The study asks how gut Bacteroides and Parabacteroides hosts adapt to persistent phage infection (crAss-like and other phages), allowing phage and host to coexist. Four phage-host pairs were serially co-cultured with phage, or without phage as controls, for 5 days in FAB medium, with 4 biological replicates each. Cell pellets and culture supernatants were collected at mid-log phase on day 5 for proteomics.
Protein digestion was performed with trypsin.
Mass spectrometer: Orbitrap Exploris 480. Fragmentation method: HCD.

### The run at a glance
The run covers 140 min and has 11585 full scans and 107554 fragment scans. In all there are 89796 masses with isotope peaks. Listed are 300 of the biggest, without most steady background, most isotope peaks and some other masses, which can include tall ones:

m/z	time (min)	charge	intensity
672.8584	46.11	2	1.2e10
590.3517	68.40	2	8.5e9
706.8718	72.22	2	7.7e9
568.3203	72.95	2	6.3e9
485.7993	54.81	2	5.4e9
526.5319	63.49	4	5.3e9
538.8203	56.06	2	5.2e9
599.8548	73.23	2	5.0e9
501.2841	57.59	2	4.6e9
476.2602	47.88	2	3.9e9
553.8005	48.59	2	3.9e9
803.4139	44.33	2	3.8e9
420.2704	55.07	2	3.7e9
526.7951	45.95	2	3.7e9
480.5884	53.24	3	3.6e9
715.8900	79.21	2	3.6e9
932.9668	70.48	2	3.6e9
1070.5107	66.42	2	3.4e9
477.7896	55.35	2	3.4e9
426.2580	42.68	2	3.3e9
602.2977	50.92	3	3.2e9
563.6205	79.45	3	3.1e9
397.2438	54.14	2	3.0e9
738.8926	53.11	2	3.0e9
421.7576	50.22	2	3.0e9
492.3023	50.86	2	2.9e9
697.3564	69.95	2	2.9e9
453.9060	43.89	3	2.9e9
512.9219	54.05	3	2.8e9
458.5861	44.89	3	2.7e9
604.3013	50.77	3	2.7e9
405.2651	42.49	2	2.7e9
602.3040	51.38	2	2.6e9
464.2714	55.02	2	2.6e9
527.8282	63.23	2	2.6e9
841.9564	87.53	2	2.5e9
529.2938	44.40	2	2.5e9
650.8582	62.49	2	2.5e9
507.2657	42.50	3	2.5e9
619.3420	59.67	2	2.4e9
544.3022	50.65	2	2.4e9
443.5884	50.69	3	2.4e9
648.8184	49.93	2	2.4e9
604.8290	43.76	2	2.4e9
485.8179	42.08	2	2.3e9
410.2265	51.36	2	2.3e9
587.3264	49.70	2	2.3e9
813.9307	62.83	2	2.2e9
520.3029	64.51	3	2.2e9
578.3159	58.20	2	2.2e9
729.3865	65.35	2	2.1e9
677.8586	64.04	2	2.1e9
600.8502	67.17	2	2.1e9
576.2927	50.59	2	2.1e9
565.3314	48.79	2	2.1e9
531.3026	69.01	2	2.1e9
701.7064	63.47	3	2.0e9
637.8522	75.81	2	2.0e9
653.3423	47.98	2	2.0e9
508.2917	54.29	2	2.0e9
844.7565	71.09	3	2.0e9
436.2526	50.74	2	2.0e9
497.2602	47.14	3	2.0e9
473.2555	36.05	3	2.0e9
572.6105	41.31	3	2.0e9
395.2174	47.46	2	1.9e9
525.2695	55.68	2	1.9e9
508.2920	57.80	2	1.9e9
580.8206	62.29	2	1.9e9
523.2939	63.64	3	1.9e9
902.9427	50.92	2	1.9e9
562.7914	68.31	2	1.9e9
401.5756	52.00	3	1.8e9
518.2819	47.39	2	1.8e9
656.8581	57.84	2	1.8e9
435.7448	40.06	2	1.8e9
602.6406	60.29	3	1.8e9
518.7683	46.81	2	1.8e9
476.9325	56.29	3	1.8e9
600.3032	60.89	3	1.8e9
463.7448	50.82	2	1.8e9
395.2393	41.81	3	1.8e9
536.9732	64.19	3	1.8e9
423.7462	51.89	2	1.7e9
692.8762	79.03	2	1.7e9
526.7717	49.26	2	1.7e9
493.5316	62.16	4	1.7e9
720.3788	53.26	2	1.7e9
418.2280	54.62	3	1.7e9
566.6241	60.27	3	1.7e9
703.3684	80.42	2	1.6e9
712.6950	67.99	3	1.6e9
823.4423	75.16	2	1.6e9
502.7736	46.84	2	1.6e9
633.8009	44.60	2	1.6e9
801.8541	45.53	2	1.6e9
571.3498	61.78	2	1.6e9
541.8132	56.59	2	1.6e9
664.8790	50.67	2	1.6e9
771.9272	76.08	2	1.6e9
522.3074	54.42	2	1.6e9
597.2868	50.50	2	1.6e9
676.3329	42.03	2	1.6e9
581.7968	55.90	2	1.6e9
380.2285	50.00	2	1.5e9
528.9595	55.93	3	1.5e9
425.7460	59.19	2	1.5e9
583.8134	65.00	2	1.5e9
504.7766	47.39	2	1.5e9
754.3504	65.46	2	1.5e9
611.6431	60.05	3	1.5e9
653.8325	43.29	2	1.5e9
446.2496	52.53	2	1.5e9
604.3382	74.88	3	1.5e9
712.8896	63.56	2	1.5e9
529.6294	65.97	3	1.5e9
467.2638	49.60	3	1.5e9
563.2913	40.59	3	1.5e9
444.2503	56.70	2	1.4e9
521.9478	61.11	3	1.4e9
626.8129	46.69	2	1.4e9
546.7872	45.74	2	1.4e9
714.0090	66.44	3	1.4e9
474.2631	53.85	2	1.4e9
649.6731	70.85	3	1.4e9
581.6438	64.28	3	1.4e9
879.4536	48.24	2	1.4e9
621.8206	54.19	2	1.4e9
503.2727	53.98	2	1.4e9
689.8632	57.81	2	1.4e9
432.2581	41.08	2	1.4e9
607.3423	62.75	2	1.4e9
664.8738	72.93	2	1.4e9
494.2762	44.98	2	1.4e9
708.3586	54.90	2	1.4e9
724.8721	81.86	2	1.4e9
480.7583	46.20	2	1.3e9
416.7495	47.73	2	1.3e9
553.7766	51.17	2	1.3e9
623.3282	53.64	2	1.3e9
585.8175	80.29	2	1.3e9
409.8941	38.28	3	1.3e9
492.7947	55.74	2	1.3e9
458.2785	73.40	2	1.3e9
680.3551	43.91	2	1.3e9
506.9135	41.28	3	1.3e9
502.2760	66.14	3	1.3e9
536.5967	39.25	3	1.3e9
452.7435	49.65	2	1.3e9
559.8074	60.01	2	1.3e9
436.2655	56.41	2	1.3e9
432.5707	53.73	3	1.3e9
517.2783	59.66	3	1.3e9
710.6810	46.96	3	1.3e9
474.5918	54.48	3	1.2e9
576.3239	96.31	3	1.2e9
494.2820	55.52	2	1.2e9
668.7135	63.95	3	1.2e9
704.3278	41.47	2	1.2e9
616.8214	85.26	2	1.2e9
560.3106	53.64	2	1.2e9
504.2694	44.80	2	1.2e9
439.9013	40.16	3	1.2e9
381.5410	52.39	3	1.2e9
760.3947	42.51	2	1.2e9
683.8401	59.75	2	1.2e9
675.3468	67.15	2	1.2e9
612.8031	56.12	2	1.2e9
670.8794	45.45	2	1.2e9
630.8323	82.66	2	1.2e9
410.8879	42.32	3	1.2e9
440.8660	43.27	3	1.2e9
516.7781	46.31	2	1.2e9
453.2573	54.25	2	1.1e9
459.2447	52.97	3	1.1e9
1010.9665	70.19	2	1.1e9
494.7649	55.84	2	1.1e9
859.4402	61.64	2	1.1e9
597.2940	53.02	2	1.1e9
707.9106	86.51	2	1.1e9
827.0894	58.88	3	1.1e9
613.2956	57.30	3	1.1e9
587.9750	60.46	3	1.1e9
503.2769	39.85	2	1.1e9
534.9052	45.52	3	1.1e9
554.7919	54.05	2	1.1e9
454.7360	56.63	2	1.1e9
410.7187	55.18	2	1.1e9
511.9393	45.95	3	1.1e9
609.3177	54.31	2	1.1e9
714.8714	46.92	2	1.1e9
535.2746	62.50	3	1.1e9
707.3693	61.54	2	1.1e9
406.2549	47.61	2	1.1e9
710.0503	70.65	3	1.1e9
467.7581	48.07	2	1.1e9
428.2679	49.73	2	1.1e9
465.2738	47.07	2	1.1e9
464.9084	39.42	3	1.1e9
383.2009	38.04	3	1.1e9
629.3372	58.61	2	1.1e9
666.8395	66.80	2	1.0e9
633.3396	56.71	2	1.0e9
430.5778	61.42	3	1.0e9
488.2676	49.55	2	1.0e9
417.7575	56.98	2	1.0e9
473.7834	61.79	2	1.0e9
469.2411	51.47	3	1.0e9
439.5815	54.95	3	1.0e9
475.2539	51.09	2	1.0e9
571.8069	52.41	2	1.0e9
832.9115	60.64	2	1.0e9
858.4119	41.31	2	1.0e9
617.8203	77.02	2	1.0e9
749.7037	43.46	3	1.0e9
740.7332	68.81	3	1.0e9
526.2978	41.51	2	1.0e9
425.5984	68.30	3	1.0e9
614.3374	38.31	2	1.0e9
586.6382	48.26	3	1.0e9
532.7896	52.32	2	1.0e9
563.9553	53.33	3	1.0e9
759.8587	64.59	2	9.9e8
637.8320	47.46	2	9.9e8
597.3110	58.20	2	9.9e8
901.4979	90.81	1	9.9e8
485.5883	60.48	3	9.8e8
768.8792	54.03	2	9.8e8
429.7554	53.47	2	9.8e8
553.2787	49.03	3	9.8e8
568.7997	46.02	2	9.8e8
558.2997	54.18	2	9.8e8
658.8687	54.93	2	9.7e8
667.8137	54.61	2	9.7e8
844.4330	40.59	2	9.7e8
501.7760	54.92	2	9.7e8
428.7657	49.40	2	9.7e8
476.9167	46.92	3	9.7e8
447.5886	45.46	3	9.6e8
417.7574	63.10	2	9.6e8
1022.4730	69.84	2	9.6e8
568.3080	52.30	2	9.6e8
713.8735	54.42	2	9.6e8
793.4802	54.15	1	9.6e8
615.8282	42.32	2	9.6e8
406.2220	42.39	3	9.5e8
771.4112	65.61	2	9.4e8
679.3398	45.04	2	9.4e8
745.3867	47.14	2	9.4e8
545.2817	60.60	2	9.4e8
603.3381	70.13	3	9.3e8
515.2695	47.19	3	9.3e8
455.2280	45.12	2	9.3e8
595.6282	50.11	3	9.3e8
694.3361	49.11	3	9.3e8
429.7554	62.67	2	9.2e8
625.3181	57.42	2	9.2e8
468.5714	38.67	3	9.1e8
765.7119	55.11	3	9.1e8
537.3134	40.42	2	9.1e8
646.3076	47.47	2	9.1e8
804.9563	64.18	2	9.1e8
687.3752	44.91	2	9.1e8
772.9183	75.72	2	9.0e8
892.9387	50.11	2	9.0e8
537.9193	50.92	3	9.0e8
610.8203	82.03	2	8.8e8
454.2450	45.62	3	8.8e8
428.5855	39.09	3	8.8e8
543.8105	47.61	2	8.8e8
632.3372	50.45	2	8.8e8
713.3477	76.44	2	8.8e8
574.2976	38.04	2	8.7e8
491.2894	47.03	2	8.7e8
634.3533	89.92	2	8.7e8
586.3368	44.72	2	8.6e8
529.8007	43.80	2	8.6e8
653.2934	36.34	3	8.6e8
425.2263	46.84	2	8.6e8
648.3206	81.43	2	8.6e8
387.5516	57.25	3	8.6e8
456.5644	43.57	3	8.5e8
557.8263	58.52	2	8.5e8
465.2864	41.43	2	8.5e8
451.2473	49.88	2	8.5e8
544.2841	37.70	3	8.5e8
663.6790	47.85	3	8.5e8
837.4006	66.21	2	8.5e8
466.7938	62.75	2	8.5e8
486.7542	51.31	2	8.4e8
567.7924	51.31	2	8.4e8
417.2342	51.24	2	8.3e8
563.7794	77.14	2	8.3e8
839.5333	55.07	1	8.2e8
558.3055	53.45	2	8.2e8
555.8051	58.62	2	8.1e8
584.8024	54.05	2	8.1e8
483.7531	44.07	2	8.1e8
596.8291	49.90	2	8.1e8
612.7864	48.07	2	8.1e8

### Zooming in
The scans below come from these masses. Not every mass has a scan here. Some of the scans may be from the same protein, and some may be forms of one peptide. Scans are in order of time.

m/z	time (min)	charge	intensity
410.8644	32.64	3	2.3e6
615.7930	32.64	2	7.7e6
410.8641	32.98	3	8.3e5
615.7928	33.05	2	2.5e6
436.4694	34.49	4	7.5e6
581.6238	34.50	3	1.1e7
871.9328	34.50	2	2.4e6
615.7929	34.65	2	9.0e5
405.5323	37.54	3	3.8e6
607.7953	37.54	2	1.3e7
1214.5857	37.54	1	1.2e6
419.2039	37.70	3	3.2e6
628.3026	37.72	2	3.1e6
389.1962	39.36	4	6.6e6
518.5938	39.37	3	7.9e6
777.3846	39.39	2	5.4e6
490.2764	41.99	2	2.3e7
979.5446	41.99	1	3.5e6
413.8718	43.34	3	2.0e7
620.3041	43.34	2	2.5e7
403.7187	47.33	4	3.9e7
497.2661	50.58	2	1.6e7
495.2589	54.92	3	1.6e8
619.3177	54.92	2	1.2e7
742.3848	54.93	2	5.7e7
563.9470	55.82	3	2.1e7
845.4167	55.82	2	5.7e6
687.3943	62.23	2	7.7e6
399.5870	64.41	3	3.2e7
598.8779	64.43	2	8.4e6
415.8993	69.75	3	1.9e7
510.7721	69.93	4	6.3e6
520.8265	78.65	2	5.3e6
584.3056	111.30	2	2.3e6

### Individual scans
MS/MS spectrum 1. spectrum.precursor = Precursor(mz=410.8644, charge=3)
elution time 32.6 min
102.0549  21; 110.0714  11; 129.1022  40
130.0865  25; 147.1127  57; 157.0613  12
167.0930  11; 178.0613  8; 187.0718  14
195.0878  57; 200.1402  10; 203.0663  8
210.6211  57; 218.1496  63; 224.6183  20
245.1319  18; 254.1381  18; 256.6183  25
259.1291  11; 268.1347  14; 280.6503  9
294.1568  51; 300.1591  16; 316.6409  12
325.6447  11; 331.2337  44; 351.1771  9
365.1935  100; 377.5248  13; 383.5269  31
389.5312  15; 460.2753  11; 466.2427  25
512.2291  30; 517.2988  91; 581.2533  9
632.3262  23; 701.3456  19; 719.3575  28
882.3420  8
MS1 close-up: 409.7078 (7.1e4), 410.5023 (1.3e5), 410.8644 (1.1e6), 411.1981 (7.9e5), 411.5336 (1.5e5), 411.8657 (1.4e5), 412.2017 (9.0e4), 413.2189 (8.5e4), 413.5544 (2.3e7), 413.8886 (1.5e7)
What each peak is:
365.1935: b4
517.2988: y5
218.1496: y2
195.0878: b2
147.1127: y1
294.1568: b3
331.2337: y3
129.1022: y1-H2O
512.2291: b5
719.3575: y7
130.0865: y1-NH3
256.6183: b5^2+
632.3262: y6
102.0549: imm(E)
701.3456: y7-H2O
389.5312: precursor-CH4SO^3+
187.0718: internal-GE
460.2753: y4
167.0930: a2
110.0714: imm(H)
200.1402: y2-H2O
351.1771: y7-H2O^2+
581.2533: b6-H2O
203.0663: internal-SD
882.3420: b9-H2O
ID: GHVAM(+15.99)SDGEIAK
Conf.: 0.99
Not ruled out: none
From: S-adenosylmethionine synthase (metK, A0A415NB43, Bacteroides intestinalis)

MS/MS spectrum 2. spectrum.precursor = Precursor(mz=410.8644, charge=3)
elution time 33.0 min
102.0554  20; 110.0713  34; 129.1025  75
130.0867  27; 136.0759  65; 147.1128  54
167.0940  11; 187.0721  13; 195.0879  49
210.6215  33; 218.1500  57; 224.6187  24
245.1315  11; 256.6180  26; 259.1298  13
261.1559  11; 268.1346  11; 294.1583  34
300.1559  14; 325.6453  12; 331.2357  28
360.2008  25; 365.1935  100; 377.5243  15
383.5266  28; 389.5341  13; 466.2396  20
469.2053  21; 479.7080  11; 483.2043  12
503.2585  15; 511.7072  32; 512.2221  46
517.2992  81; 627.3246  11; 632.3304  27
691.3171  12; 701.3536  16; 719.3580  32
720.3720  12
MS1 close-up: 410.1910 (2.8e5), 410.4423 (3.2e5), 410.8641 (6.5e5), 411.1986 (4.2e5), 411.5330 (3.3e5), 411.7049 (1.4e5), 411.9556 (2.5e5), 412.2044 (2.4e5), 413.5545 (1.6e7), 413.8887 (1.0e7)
Same precursor as scan 1 and at about the same time. The peaks in common include that scan's b4, b5^2+, y1, y2, y3, y5, y6 and y7.
What each peak is:
365.1935: b4
517.2992: y5
129.1025: y1-H2O
218.1500: y2
147.1128: y1
195.0879: b2
110.0713: imm(H)
294.1583: b3
719.3580: y7
331.2357: y3
632.3304: y6
130.0867: y1-NH3
256.6180: b5^2+
102.0554: imm(E)
701.3536: y7-H2O
300.1559: internal-GEI
389.5341: precursor-CH4SO^3+
187.0721: internal-GE
167.0940: a2
ID: GHVAM(+15.99)SDGEIAK
Conf.: 0.99
Not ruled out: none
From: S-adenosylmethionine synthase (metK, A0A415NB43, Bacteroides intestinalis)

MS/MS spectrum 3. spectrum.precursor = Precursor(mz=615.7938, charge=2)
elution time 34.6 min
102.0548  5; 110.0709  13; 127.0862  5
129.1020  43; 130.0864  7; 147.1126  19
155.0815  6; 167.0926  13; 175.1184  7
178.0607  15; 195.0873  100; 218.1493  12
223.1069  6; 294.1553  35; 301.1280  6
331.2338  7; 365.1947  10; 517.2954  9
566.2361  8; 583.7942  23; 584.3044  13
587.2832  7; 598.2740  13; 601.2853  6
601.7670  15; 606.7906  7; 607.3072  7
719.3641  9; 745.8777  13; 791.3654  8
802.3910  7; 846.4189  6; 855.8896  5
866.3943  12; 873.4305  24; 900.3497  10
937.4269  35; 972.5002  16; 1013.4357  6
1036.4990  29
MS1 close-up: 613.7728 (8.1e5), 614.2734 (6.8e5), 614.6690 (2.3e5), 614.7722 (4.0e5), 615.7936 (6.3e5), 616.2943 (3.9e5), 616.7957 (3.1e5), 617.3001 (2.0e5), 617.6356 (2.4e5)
Same neutral mass as scan 1, in a different charge state, but 2 min later. The peaks in common include that scan's b2, b3, b4, y1, y2, y3, y5 and y7.
What each peak is:
195.0873: b2
129.1020: y1-H2O
294.1553: b3
937.4269: y9
1036.4990: y10
873.4305: y9-CH4SO
583.7942: precursor-CH4SO^2+
147.1126: y1
972.5002: y10-CH4SO
167.0926: a2
110.0709: imm(H)
218.1493: y2
866.3943: y8
900.3497: b9
365.1947: b4
719.3641: y7
517.2954: y5
130.0864: y1-NH3
606.7906: precursor-H2O^2+
587.2832: y11^2+
802.3910: y8-CH4SO
331.2338: y3
1013.4357: b10
102.0548: imm(E)
ID: GHVAM(+15.99)SDGEIAK
Conf.: 0.99
Not ruled out: none
From: S-adenosylmethionine synthase (metK, A0A415NB43, Bacteroides intestinalis)

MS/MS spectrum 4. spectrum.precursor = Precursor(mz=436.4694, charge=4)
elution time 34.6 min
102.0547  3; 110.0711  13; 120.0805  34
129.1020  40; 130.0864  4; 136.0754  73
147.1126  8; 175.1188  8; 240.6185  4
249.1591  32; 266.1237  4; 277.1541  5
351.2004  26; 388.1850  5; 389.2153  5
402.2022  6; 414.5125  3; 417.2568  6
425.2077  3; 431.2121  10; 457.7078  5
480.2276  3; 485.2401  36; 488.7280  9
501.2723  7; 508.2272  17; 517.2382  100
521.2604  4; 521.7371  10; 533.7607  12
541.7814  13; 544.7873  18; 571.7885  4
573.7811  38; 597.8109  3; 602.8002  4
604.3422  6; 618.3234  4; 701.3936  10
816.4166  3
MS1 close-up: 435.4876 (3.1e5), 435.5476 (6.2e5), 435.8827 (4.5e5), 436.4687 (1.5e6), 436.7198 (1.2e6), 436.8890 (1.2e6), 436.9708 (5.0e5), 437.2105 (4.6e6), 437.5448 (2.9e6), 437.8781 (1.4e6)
What each peak is:
485.2401: b16^3+
120.0805: imm(F)
351.2004: y6^2+
544.7873: y10^2+
508.2272: b7
110.0711: imm(H)
521.7371: b12^2+
701.3936: y6
175.1188: y1
501.2723: y9^2+
604.3422: y5
389.2153: y3
388.1850: internal-SGKD
618.3234: y11^2+
266.1237: b3
480.2276: a7
816.4166: y7
ID: GAHGGGAFSGKDPSKVDR
Conf.: 0.99
Not ruled out: none
From: S-adenosylmethionine synthase (metK, A0A415NB43, Bacteroides intestinalis)

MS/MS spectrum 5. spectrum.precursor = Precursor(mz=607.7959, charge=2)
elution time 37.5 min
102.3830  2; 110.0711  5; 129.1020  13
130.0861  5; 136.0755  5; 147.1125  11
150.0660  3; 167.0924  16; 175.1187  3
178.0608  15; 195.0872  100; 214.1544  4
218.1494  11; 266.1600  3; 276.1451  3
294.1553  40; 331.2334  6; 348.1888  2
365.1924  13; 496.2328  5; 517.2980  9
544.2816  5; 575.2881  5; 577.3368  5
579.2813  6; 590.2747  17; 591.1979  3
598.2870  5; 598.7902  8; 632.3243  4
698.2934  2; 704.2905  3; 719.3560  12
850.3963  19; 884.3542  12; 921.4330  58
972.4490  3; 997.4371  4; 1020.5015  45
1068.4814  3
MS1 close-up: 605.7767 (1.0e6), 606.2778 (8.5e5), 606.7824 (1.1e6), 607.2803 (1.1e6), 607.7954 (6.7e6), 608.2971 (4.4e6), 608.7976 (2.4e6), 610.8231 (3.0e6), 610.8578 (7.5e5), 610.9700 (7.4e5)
Compared with scan 1, the neutral mass is about 15.99 Da lighter. The peaks in common include scan 1's b3, b4, y1, y2, y3, y5, y6 and y7. Shifted by that mass: scan 1's b5 to 496.2328.
What each peak is:
195.0872: b2
921.4330: y9
1020.5015: y10
294.1553: b3
850.3963: y8
167.0924: a2
365.1924: b4
129.1020: y1-H2O
719.3560: y7
884.3542: b9
147.1125: y1
218.1494: y2
517.2980: y5
598.7902: precursor-H2O^2+
331.2334: y3
579.2813: y11^2+
110.0711: imm(H)
130.0861: y1-NH3
496.2328: b5
997.4371: b10
632.3243: y6
266.1600: a3
276.1451: b3-H2O
1068.4814: b11
698.2934: b7
ID: GHVAMSDGEIAK
Conf.: 0.99
Not ruled out: none
From: S-adenosylmethionine synthase (metK, A0A415NB43, Bacteroides intestinalis)

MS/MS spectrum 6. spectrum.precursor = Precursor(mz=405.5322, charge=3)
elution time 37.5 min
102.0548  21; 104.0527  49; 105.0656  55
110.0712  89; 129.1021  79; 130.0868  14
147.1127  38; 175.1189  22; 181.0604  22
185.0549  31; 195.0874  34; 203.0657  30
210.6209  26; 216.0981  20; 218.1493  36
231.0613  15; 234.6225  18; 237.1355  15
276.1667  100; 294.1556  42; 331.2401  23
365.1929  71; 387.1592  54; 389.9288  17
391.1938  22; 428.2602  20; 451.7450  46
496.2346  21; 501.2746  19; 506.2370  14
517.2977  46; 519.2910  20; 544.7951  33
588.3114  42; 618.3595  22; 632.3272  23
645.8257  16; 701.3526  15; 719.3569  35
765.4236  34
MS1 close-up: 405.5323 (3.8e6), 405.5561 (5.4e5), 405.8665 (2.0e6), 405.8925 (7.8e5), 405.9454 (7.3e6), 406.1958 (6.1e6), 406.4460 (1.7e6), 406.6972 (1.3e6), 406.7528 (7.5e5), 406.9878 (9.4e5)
Same neutral mass as scan 5, at another charge and at about the same time. The peaks in common include that scan's b3, b4, b5, y1, y2, y5, y6 and y7.
What each peak is:
110.0712: imm(H)
129.1021: y1-H2O
365.1929: b4
104.0527: imm(M)
517.2977: y5
294.1556: b3
147.1127: y1
218.1493: y2
719.3569: y7
195.0874: b2
632.3272: y6
102.0548: imm(E)
496.2346: b5
701.3526: y7-H2O
130.0868: y1-NH3
ID: GHVAMSDGEIAK
Conf.: 0.99
Not ruled out: none
From: S-adenosylmethionine synthase (metK, A0A415NB43, Bacteroides intestinalis)
Probably mixed in: SQDDSSVHFVKDTR/4 at m/z 405.95, with y1 175.1189, b2 216.0981, y2 276.1667, y3 391.1938, y4 519.2910, y5 618.3595, y6 765.4236

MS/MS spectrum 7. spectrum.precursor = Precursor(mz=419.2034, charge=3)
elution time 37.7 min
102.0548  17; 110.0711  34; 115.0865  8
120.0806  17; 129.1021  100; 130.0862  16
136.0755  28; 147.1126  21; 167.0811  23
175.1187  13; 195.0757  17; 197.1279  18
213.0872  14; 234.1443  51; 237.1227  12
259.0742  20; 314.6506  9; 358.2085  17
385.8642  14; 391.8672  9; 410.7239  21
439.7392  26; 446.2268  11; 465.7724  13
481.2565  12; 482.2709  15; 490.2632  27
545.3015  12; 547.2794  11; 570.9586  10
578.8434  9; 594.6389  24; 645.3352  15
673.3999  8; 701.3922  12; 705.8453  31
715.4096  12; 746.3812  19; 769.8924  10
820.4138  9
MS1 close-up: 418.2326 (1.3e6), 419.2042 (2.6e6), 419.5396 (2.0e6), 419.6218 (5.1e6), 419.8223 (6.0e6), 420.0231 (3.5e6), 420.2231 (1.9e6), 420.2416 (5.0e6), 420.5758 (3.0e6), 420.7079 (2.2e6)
What each peak is:
129.1021: y1-H2O
234.1443: y2
136.0755: imm(Y)
490.2632: y8^2+
439.7392: y7^2+
147.1126: y1
259.0742: b2-H2O
746.3812: b6-CH4SO
102.0548: a1
358.2085: y6^2+
130.0862: y1-NH3
482.2709: internal-LRPD
213.0872: b2-CH4SO
481.2565: y8-H2O^2+
715.4096: y6
446.2268: y4
ID: EM(+15.99)TYLRPDSK
Conf.: 0.99
Not ruled out: none
From: S-adenosylmethionine synthase (metK, A0A415NB43, Bacteroides intestinalis)

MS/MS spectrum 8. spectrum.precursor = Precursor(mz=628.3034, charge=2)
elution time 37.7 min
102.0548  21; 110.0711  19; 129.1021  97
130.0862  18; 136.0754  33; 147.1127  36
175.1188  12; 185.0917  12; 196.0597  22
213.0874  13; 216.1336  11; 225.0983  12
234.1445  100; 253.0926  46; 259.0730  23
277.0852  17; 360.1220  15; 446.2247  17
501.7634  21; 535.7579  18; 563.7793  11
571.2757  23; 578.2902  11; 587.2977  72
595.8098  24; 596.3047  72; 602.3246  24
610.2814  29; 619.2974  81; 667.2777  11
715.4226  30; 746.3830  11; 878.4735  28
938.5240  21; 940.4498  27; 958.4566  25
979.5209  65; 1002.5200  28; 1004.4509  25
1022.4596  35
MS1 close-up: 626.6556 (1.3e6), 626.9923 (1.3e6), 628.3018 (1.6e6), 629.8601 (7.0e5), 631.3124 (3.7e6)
Same neutral mass as scan 7, at another charge and at about the same time. Recurring here: that scan's y1, y2 and y4.
What each peak is:
234.1445: y2
129.1021: y1-H2O
619.2974: precursor-H2O^2+
596.3047: precursor-CH4SO^2+
979.5209: y8
147.1127: y1
1022.4596: b8
136.0754: imm(Y)
878.4735: y7
1004.4509: b8-H2O
958.4566: b8-CH4SO
602.3246: y5
259.0730: b2-H2O
102.0548: a1
130.0862: y1-NH3
446.2247: y4
277.0852: b2
360.1220: b3-H2O
213.0874: b2-CH4SO
746.3830: b6-CH4SO
216.1336: y2-H2O
563.7793: y9^2+
ID: EM(+15.99)TYLRPDSK
Conf.: 0.99
Not ruled out: none
From: S-adenosylmethionine synthase (metK, A0A415NB43, Bacteroides intestinalis)

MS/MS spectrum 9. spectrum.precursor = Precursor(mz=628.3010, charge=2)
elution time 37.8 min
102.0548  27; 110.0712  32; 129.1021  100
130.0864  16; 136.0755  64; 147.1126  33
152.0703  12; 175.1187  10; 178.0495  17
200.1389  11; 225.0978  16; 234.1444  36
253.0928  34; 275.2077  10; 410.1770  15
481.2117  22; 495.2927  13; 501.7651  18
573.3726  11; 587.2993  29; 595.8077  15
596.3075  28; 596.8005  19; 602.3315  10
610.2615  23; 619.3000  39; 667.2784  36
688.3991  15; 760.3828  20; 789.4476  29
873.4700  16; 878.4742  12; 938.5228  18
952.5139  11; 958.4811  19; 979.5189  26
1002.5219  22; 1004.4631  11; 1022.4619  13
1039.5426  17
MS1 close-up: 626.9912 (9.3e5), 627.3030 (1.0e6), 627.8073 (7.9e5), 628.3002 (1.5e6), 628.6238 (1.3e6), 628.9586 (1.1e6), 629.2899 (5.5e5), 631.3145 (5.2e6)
The same precursor as scan 8 and at about the same time. Recurring here: that scan's b8, y1, y2, y5, y7 and y8.
What each peak is:
129.1021: y1-H2O
136.0755: imm(Y)
619.3000: precursor-H2O^2+
234.1444: y2
147.1126: y1
596.3075: precursor-CH4SO^2+
102.0548: a1
979.5189: y8
130.0864: y1-NH3
1022.4619: b8
878.4742: y7
602.3315: y5
ID: EM(+15.99)TYLRPDSK
Conf.: 0.99
Not ruled out: none
From: S-adenosylmethionine synthase (metK, A0A415NB43, Bacteroides intestinalis)

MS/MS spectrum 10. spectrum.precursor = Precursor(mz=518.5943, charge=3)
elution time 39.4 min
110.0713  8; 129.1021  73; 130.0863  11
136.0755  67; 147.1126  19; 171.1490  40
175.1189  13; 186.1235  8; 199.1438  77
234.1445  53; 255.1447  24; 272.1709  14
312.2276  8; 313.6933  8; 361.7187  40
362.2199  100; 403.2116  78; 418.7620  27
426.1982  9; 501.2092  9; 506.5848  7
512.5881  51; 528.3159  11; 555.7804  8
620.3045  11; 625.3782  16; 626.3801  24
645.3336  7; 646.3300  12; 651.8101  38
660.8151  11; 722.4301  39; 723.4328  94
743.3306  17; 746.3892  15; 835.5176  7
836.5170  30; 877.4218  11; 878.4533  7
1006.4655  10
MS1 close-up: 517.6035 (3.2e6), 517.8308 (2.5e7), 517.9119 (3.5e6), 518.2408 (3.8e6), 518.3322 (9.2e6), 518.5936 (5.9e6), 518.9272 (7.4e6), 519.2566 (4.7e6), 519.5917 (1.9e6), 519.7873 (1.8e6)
What each peak is:
129.1021: y1-H2O
136.0755: imm(Y)
234.1445: y2
512.5881: precursor-H2O^3+
651.8101: b11-H2O^2+
147.1126: y1
130.0863: y1-NH3
660.8151: b11^2+
620.3045: y10^2+
426.1982: b4-H2O
555.7804: y9^2+
ID: EGKEMTYLRPDSK
Conf.: 0.90
Not ruled out: none
From: S-adenosylmethionine synthase (metK, A0A415NB43, Bacteroides intestinalis)
Probably mixed in: VVLPPQKPR/2 at m/z 517.33, with y1 175.1189, b2 199.1438, y2 272.1709, b3 312.2276, y5 625.3782, y6 722.4301, y7 835.5176

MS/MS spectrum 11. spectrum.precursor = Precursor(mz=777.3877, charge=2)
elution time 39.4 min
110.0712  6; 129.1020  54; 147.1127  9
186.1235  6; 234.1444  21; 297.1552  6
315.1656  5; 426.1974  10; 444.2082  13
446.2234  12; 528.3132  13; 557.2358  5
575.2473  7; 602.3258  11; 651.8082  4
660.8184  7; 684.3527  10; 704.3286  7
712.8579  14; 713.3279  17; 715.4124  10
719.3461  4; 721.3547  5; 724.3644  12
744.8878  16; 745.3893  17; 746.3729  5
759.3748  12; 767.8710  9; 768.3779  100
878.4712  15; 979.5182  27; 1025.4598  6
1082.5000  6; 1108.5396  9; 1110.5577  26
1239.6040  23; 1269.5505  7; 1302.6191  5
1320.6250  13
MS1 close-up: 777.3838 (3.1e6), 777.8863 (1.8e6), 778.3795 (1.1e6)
Same neutral mass as scan 10, at another charge and at about the same time. Recurring here: scan 10's b11^2+, y1 and y2.
What each peak is:
768.3779: precursor-H2O^2+
129.1020: y1-H2O
979.5182: y8
1110.5577: y9
1239.6040: y10
234.1444: y2
878.4712: y7
712.8579: y12^2+
444.2082: b4
1320.6250: b11
446.2234: y4
602.3258: y5
426.1974: b4-H2O
715.4124: y6
684.3527: y11^2+
1108.5396: b9
147.1127: y1
704.3286: b12^2+
575.2473: b5
660.8184: b11^2+
297.1552: b3-H2O
186.1235: internal-GK
315.1656: b3
1302.6191: b11-H2O
557.2358: b5-H2O
651.8082: b11-H2O^2+
ID: EGKEMTYLRPDSK
Conf.: 0.99
Not ruled out: none
From: S-adenosylmethionine synthase (metK, A0A415NB43, Bacteroides intestinalis)

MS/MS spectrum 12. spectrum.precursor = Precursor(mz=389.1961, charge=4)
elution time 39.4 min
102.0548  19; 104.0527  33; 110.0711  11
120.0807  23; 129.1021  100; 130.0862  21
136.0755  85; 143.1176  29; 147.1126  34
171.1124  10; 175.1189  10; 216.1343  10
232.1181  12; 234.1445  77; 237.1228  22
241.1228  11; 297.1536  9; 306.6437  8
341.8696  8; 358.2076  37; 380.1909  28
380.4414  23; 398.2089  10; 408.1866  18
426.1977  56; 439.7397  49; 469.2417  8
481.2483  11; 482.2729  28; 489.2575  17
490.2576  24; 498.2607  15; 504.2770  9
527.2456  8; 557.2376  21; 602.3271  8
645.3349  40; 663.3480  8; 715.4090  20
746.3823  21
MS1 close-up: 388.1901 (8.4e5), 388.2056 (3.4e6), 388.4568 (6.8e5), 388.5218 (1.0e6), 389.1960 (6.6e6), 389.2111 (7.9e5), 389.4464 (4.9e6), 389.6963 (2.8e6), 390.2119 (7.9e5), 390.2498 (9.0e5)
The same neutral mass as scan 11, at another charge and at about the same time. The peaks in common include that scan's y1, y2, y5 and y6.
What each peak is:
129.1021: y1-H2O
136.0755: imm(Y)
234.1445: y2
426.1977: b4-H2O
439.7397: y7^2+
358.2076: y6^2+
147.1126: y1
104.0527: imm(M)
482.2729: internal-LRPD
130.0862: y1-NH3
557.2376: b5-H2O
715.4090: y6
102.0548: a1
216.1343: y2-H2O
297.1536: b3-H2O
602.3271: y5
ID: EGKEMTYLRPDSK
Conf.: 0.99
Not ruled out: none
From: S-adenosylmethionine synthase (metK, A0A415NB43, Bacteroides intestinalis)

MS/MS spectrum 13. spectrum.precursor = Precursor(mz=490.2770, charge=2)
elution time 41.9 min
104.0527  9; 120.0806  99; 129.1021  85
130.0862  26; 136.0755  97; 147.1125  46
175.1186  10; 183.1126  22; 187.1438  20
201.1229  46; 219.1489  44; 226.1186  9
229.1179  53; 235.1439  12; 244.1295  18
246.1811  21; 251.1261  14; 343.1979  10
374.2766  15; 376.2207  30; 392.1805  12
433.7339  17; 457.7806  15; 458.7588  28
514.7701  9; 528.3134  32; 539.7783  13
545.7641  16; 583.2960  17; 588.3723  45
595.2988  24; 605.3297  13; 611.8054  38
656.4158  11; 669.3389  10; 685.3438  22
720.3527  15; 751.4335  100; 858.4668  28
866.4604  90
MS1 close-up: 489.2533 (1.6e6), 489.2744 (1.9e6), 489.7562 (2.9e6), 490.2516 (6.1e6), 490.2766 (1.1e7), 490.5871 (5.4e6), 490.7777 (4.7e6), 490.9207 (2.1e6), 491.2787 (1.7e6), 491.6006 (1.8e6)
What each peak is:
751.4335: y6
136.0755: imm(Y)
866.4604: y7
129.1021: y1-H2O
229.1179: b2
147.1125: y1
201.1229: a2
588.3723: y5
376.2207: y6^2+
130.0862: y1-NH3
246.1811: y2
244.1295: internal-DK
433.7339: y7^2+
374.2766: y3
392.1805: b3
343.1979: internal-VDK
ID: LDYVDKVK
Conf.: 0.99
Not ruled out: none
From: S-adenosylmethionine synthase (metK, A0A415NB43, Bacteroides intestinalis)

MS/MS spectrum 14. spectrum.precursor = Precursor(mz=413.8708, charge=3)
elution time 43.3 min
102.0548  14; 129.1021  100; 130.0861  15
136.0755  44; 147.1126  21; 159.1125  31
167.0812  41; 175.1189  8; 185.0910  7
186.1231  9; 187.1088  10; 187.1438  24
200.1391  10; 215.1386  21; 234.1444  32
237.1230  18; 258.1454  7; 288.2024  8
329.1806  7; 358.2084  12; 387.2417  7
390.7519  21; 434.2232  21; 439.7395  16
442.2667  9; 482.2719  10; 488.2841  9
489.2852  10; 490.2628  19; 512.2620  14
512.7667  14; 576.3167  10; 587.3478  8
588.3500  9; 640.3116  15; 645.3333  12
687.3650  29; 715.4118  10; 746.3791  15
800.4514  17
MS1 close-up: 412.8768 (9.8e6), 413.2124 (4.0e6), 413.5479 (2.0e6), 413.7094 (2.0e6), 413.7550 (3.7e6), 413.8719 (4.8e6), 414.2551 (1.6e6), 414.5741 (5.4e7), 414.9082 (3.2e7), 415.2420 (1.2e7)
Compared with scan 7, the neutral mass is about 16.00 Da lighter. The peaks in common include scan 7's y1, y2, y6, y6^2+, y7^2+ and y8^2+.
What each peak is:
129.1021: y1-H2O
136.0755: imm(Y)
234.1444: y2
147.1126: y1
490.2628: y8^2+
439.7395: y7^2+
130.0861: y1-NH3
102.0548: a1
358.2084: y6^2+
482.2719: internal-LRPD
715.4118: y6
ID: EMTYLRPDSK
Conf.: 0.99
Not ruled out: none
From: S-adenosylmethionine synthase (metK, A0A415NB43, Bacteroides intestinalis)

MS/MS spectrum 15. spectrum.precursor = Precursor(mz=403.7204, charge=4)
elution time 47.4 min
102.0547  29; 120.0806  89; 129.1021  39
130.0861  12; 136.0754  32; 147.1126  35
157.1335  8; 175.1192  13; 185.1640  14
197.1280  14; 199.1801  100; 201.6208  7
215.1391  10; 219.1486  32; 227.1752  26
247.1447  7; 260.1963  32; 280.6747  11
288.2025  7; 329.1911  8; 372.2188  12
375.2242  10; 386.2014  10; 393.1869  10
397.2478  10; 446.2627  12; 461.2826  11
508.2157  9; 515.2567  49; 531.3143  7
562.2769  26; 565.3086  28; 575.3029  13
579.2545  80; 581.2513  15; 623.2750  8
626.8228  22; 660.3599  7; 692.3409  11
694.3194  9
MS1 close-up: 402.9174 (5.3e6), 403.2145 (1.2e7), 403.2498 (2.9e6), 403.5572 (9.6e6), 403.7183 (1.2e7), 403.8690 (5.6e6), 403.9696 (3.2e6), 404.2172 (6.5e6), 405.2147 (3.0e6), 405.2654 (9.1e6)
What each peak is:
120.0806: imm(F)
129.1021: y1-H2O
147.1126: y1
219.1486: a2
626.8228: b13^2+
130.0861: y1-NH3
461.2826: y4
508.2157: internal-PHGDT
247.1447: b2
ID: FVIGGPHGDTGLTGRK
Conf.: 0.90
Not ruled out: none
From: S-adenosylmethionine synthase (metK, A0A415NB43, Bacteroides intestinalis)

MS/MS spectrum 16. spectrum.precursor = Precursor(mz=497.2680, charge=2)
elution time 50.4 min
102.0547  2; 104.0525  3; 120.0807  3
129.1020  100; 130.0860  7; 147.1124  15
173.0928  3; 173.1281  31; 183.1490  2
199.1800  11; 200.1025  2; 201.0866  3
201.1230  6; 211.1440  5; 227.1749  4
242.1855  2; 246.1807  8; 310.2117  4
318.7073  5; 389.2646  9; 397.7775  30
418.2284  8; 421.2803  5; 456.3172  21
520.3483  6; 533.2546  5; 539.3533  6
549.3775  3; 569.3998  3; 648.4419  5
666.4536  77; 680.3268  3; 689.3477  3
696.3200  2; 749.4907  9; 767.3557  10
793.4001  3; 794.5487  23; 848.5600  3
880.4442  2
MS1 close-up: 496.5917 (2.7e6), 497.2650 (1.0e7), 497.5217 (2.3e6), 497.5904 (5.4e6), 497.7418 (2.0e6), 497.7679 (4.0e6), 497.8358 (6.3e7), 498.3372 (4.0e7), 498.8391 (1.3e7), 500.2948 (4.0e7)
What each peak is:
129.1020: y1-H2O
147.1124: y1
199.1800: a2
767.3557: y7
418.2284: y4
130.0860: y1-NH3
533.2546: y5
227.1749: b2
880.4442: y8
696.3200: y6
ID: LLAYDPSSK
Conf.: 0.90
Not ruled out: none
From: S-adenosylmethionine synthase (metK, A0A415NB43, Bacteroides intestinalis)
Probably mixed in: SIKPLPIVK/2 at m/z 497.84, with b2 201.1230, y2 246.1807, y4 456.3172, b5 539.3533, y5 569.3998, y6 666.4536, b7 749.4907, y7 794.5487, b8 848.5600

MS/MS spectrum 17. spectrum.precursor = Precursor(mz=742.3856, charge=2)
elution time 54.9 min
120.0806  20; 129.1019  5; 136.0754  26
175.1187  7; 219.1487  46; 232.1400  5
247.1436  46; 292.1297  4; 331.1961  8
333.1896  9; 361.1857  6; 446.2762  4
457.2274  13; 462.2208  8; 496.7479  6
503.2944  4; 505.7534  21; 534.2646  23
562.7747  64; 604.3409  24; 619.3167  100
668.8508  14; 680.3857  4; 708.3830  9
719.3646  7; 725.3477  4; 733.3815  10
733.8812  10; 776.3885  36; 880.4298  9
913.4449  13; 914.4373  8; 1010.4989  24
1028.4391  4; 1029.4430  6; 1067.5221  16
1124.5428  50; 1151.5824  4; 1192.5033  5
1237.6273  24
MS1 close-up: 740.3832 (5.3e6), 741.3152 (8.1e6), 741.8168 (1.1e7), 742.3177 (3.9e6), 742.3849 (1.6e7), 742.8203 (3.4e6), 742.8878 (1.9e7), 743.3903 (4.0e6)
What each peak is:
619.3167: y13^2+
562.7747: y12^2+
1124.5428: y12
219.1487: a2
247.1436: b2
776.3885: y8
1010.4989: y10
604.3409: y6
1237.6273: y13
534.2646: y11^2+
505.7534: y10^2+
120.0806: imm(F)
1067.5221: y11
668.8508: y14^2+
457.2274: y9^2+
913.4449: y9
733.8812: precursor-H2O^2+ M+1
733.3815: precursor-H2O^2+
880.4298: b9
333.1896: y3
708.3830: b7
719.3646: y7
175.1187: y1
496.7479: y10-H2O^2+
232.1400: y2
680.3857: a7
503.2944: y5
446.2762: y4
1151.5824: b12
ID: FVIGGPHGDTGLTGR
Conf.: 0.99
Not ruled out: none
From: S-adenosylmethionine synthase (metK, A0A415NB43, Bacteroides intestinalis)

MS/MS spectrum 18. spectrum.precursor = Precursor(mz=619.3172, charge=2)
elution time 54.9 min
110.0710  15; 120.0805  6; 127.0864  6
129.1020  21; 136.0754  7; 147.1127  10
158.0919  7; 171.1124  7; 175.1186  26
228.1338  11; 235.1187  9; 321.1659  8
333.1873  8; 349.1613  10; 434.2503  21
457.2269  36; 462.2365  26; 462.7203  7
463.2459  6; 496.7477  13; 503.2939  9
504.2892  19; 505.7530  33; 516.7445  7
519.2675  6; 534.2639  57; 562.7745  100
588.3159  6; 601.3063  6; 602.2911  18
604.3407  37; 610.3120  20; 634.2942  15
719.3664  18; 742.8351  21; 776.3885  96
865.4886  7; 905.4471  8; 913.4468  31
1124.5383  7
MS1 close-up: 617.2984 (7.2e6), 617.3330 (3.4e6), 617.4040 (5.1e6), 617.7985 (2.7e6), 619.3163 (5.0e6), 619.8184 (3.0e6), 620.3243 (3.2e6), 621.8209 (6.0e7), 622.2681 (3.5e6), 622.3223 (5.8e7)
Against scan 17, this peptide measures about 246.14 Da lighter. The two peak together, so the shorter may have broken off the longer in the ion source. Shared peaks include that scan's y7, y8, y9, y9^2+, y10^2+, y11^2+, y12 and y12^2+. Moved by the same mass: that scan's b9 to 634.2942 (b7 here), b12 to 905.4471 (b10 here).
What each peak is:
562.7745: y12^2+
776.3885: y8
534.2639: y11^2+
604.3407: y6
457.2269: y9^2+
505.7530: y10^2+
913.4468: y9
175.1186: y1
610.3120: precursor-H2O^2+
719.3664: y7
634.2942: b7
110.0710: imm(H)
496.7477: y10-H2O^2+
228.1338: b3
349.1613: internal-GGPH
235.1187: internal-PH
503.2939: y5
905.4471: b10
333.1873: y3
171.1124: b2
1124.5383: y12
158.0919: y1-NH3
519.2675: b6
ID: IGGPHGDTGLTGR
Conf.: 0.99
Not ruled out: none
From: S-adenosylmethionine synthase (metK, A0A415NB43, Bacteroides intestinalis)

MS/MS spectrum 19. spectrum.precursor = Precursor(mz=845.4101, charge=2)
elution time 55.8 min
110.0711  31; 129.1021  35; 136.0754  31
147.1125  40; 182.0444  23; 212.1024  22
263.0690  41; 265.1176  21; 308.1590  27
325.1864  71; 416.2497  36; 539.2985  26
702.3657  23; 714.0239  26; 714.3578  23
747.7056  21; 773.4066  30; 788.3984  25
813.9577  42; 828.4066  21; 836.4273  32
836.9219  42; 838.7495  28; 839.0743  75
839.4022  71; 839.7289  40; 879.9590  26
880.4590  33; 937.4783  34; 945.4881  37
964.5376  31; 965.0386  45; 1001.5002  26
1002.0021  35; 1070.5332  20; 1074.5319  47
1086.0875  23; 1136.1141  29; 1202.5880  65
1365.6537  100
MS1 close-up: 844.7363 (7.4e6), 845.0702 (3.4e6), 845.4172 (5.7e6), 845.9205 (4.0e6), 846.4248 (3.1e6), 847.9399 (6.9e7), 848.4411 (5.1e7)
What each peak is:
1365.6537: y12
325.1864: b3
1202.5880: y11
1074.5319: y10
945.4881: y9
136.0754: imm(Y)
110.0711: imm(H)
773.4066: y7
308.1590: b3-NH3
539.2985: y5
788.3984: y14^2+
702.3657: y6
212.1024: b2
ID: NPIYQETAAYGHLGR
Conf.: 0.90
Not ruled out: none
From: S-adenosylmethionine synthase (metK, A0A415NB43, Bacteroides intestinalis)

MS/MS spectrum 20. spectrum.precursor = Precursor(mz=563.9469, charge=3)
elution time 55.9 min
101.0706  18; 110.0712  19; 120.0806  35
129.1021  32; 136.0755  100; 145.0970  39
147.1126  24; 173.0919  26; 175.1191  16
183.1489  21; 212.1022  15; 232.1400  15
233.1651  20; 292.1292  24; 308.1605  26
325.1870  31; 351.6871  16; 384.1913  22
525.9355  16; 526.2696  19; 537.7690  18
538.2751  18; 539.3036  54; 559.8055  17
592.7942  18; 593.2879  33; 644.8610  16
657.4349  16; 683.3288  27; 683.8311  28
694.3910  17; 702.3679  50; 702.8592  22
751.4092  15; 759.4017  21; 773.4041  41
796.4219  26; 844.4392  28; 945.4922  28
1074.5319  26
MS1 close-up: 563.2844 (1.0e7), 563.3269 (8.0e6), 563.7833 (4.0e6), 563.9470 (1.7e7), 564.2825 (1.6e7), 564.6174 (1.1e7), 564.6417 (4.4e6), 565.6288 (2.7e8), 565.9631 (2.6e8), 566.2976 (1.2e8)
The same neutral mass as scan 19, in a different charge state and at about the same time. The peaks in common include that scan's b2, b3, y5, y6, y7, y9 and y10.
What each peak is:
136.0755: imm(Y)
539.3036: y5
702.3679: y6
773.4041: y7
145.0970: internal-TA-CO
593.2879: y11-NH3^2+
325.1870: b3
945.4922: y9
683.8311: y12^2+ M+1
844.4392: y8
683.3288: y12^2+
308.1605: b3-NH3
173.0919: internal-TA
1074.5319: y10
292.1292: internal-YQ
526.2696: y14^3+ M+1
110.0712: imm(H)
101.0706: imm(Q)
592.7942: y11-H2O^2+
538.2751: y10^2+ M+1
537.7690: y10^2+
525.9355: y14^3+
175.1191: y1
351.6871: y6^2+
232.1400: y2
212.1022: b2
ID: NPIYQETAAYGHLGR
Conf.: 0.99
Not ruled out: none
From: S-adenosylmethionine synthase (metK, A0A415NB43, Bacteroides intestinalis)

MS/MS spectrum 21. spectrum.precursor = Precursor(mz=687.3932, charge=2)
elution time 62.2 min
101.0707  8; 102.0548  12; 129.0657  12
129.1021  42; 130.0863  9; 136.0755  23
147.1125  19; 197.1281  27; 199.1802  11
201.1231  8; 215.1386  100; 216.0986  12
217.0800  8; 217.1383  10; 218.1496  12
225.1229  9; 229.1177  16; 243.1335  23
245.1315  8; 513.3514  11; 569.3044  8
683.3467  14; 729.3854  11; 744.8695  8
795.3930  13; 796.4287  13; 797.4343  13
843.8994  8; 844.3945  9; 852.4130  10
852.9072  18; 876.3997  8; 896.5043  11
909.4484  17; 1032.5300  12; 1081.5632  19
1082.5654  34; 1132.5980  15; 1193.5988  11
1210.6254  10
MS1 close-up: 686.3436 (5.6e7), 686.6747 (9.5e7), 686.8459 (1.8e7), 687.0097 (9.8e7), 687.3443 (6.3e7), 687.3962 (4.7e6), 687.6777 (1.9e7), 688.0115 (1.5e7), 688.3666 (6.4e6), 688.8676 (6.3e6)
What each peak is:
129.1021: y1-H2O
147.1125: y1
1132.5980: y9
102.0548: imm(E)
729.3854: b6-NH3
513.3514: y4
1210.6254: b10-NH3
844.3945: b7-NH3
130.0863: y1-NH3
ID: KIDELFDLRPK
Conf.: 0.90
Not ruled out: none
From: S-adenosylmethionine synthase (metK, A0A415NB43, Bacteroides intestinalis)
Probably mixed in: EILDTNYQGEVINHDVAK/3 at m/z 686.67, with y2 218.1496, b2 243.1335, y5 569.3044, y6 683.3467, y7 796.4287, y10 1081.5632

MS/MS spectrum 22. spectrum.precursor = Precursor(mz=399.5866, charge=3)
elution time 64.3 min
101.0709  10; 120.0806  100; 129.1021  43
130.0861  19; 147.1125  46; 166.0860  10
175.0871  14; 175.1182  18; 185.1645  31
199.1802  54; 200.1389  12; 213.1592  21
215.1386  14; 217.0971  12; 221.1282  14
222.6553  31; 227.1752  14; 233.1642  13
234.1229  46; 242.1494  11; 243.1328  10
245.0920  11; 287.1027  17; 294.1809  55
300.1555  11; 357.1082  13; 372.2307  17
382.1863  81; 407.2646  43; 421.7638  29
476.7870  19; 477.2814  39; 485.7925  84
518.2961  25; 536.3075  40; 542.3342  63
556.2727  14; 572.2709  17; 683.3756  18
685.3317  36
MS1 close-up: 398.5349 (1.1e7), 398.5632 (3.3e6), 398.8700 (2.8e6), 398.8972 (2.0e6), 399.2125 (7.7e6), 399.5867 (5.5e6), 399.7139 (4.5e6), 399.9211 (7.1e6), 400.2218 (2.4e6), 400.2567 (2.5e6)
What each peak is:
485.7925: y8^2+
542.3342: y9^2+
199.1802: a2
477.2814: y8-NH3^2+
222.6553: y3^2+
421.7638: y7^2+
476.7870: y8-H2O^2+
175.1182: y1
372.2307: y6^2+
227.1752: b2
300.1555: internal-LAD
101.0709: imm(Q)
ID: ILQVLADIRR
Conf.: 0.99
Not ruled out: none
From: S-adenosylmethionine synthase (metK, A0A415NB43, Bacteroides intestinalis)

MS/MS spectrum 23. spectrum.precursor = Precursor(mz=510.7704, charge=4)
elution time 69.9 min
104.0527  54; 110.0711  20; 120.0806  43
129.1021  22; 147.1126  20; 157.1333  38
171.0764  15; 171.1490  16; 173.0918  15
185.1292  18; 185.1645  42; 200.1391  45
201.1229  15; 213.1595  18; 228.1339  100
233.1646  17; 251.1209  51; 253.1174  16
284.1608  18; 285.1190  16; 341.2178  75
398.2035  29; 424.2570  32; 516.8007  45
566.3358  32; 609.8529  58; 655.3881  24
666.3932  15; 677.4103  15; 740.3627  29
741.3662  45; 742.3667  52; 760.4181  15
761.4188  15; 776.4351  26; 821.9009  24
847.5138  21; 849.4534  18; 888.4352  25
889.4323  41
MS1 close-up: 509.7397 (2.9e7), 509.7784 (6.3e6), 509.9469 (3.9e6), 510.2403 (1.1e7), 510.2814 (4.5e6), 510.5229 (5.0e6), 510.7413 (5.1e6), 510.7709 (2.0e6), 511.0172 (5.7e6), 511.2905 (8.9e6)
What each peak is: none
ID: no reliable match

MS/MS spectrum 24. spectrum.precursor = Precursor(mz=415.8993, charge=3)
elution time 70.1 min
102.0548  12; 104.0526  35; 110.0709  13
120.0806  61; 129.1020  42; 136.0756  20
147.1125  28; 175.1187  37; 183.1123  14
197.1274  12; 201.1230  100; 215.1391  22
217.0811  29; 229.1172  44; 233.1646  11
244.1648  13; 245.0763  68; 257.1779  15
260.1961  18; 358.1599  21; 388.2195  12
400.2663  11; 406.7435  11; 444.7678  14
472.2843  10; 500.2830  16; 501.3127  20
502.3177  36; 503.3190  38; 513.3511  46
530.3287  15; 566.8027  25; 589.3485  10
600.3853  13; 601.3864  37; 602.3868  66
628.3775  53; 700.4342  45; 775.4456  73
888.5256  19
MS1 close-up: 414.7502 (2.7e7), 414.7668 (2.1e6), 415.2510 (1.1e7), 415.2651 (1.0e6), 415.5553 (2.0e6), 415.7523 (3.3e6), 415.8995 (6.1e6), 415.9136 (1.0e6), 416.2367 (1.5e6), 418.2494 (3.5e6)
What each peak is:
201.1230: a2
775.4456: y6
245.0763: internal-DE
120.0806: imm(F)
628.3775: y5
513.3511: y4
229.1172: b2
129.1020: y1-H2O
217.0811: internal-DE-CO
147.1125: y1
566.8027: y9^2+
358.1599: b3
888.5256: y7
500.2830: y8-H2O^2+
257.1779: y4^2+
444.7678: y7^2+
244.1648: y2
102.0548: imm(E)
400.2663: y3
ID: IDELFDLRPK
Conf.: 0.99
Not ruled out: none
From: S-adenosylmethionine synthase (metK, A0A415NB43, Bacteroides intestinalis)

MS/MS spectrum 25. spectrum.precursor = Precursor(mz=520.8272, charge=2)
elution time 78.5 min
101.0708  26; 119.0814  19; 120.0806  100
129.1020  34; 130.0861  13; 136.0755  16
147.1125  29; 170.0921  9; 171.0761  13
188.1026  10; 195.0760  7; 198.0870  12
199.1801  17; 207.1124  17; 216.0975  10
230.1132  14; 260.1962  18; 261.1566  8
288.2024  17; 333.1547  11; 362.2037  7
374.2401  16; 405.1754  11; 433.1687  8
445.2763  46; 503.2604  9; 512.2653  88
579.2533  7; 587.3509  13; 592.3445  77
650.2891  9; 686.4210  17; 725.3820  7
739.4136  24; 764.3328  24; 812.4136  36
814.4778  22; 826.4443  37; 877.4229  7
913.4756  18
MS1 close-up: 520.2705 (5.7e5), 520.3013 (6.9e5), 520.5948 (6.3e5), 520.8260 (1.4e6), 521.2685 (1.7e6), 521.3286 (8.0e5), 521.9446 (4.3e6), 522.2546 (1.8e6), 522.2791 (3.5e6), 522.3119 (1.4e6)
What each peak is:
101.0708: imm(Q)
814.4778: y7
288.2024: y2
199.1801: a2
686.4210: y6
587.3509: y5
ID: ILQVLADIR
Conf.: 0.90
Not ruled out: none
From: S-adenosylmethionine synthase (metK, A0A415NB43, Bacteroides intestinalis)

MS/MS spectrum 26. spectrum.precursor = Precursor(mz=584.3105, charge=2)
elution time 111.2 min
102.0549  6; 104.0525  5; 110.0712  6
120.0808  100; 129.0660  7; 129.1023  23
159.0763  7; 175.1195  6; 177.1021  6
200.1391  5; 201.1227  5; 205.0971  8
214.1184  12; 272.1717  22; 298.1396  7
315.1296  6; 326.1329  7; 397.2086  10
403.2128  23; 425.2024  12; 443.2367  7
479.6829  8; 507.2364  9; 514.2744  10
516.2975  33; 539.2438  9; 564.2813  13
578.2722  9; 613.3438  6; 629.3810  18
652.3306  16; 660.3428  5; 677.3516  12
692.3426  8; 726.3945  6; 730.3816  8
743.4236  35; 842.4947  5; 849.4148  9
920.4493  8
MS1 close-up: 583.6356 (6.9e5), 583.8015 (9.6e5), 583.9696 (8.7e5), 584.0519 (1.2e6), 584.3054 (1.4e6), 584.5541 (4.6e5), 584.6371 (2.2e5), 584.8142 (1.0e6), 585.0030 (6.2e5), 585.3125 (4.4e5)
What each peak is:
743.4236: y6
516.2975: y4
403.2128: y3
272.1717: y2
629.3810: y5
652.3306: b6
425.2024: b4
397.2086: a4
539.2438: b5
298.1396: a3
326.1329: b3
175.1195: y1
726.3945: y6-NH3
842.4947: y7
104.0525: imm(M)
ID: (-17.03)-QDVVNILMPR
Conf.: 0.99
Not ruled out: none
From: a variant or close relative of S-adenosylmethionine synthase (metK, A0A415NB43, Bacteroides intestinalis)
Probably mixed in: IKVEEMVAGDIGC(+57.02)TVK/3 at m/z 583.64, with y5 564.2813, b6 730.3816, y8 849.4148, y9 920.4493

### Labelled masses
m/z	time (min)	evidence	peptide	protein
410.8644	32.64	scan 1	GHVAM(+15.99)SDGEIAK	metK
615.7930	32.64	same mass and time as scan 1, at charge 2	GHVAM(+15.99)SDGEIAK	metK
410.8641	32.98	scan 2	GHVAM(+15.99)SDGEIAK	metK
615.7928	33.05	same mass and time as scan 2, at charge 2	GHVAM(+15.99)SDGEIAK	metK
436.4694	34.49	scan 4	GAHGGGAFSGKDPSKVDR	metK
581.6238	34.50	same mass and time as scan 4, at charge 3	GAHGGGAFSGKDPSKVDR	metK
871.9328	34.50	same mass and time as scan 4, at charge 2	GAHGGGAFSGKDPSKVDR	metK
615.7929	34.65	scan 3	GHVAM(+15.99)SDGEIAK	metK
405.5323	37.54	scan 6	GHVAMSDGEIAK	metK
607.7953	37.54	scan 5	GHVAMSDGEIAK	metK
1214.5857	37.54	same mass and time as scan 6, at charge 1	GHVAMSDGEIAK	metK
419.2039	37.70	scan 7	EM(+15.99)TYLRPDSK	metK
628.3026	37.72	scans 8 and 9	EM(+15.99)TYLRPDSK	metK
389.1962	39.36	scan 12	EGKEMTYLRPDSK	metK
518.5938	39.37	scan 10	EGKEMTYLRPDSK	metK
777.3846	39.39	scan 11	EGKEMTYLRPDSK	metK
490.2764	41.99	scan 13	LDYVDKVK	metK
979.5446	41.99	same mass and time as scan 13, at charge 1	LDYVDKVK	metK
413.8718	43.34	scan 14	EMTYLRPDSK	metK
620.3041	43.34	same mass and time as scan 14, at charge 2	EMTYLRPDSK	metK
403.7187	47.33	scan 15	FVIGGPHGDTGLTGRK	metK
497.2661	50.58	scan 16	LLAYDPSSK	metK
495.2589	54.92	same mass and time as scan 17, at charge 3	FVIGGPHGDTGLTGR	metK
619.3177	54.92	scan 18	IGGPHGDTGLTGR	metK
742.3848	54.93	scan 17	FVIGGPHGDTGLTGR	metK
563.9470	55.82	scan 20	NPIYQETAAYGHLGR	metK
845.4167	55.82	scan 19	NPIYQETAAYGHLGR	metK
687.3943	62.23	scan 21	KIDELFDLRPK	metK
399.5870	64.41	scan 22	ILQVLADIRR	metK
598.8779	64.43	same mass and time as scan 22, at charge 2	ILQVLADIRR	metK
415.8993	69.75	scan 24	IDELFDLRPK	metK
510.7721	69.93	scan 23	no label	-
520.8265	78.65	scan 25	ILQVLADIR	metK
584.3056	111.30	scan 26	(-17.03)-QDVVNILMPR	a variant or close relative of metK

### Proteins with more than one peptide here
- Scans 1, 2, 3, 4, 5, 6, 7, 8, 9, 10, 11, 12, 13, 14, 15, 16, 17, 18, 19, 20, 21, 22, 24, 25 and 26: 15 peptides of S-adenosylmethionine synthase (metK, A0A415NB43, Bacteroides intestinalis) or of its close relatives.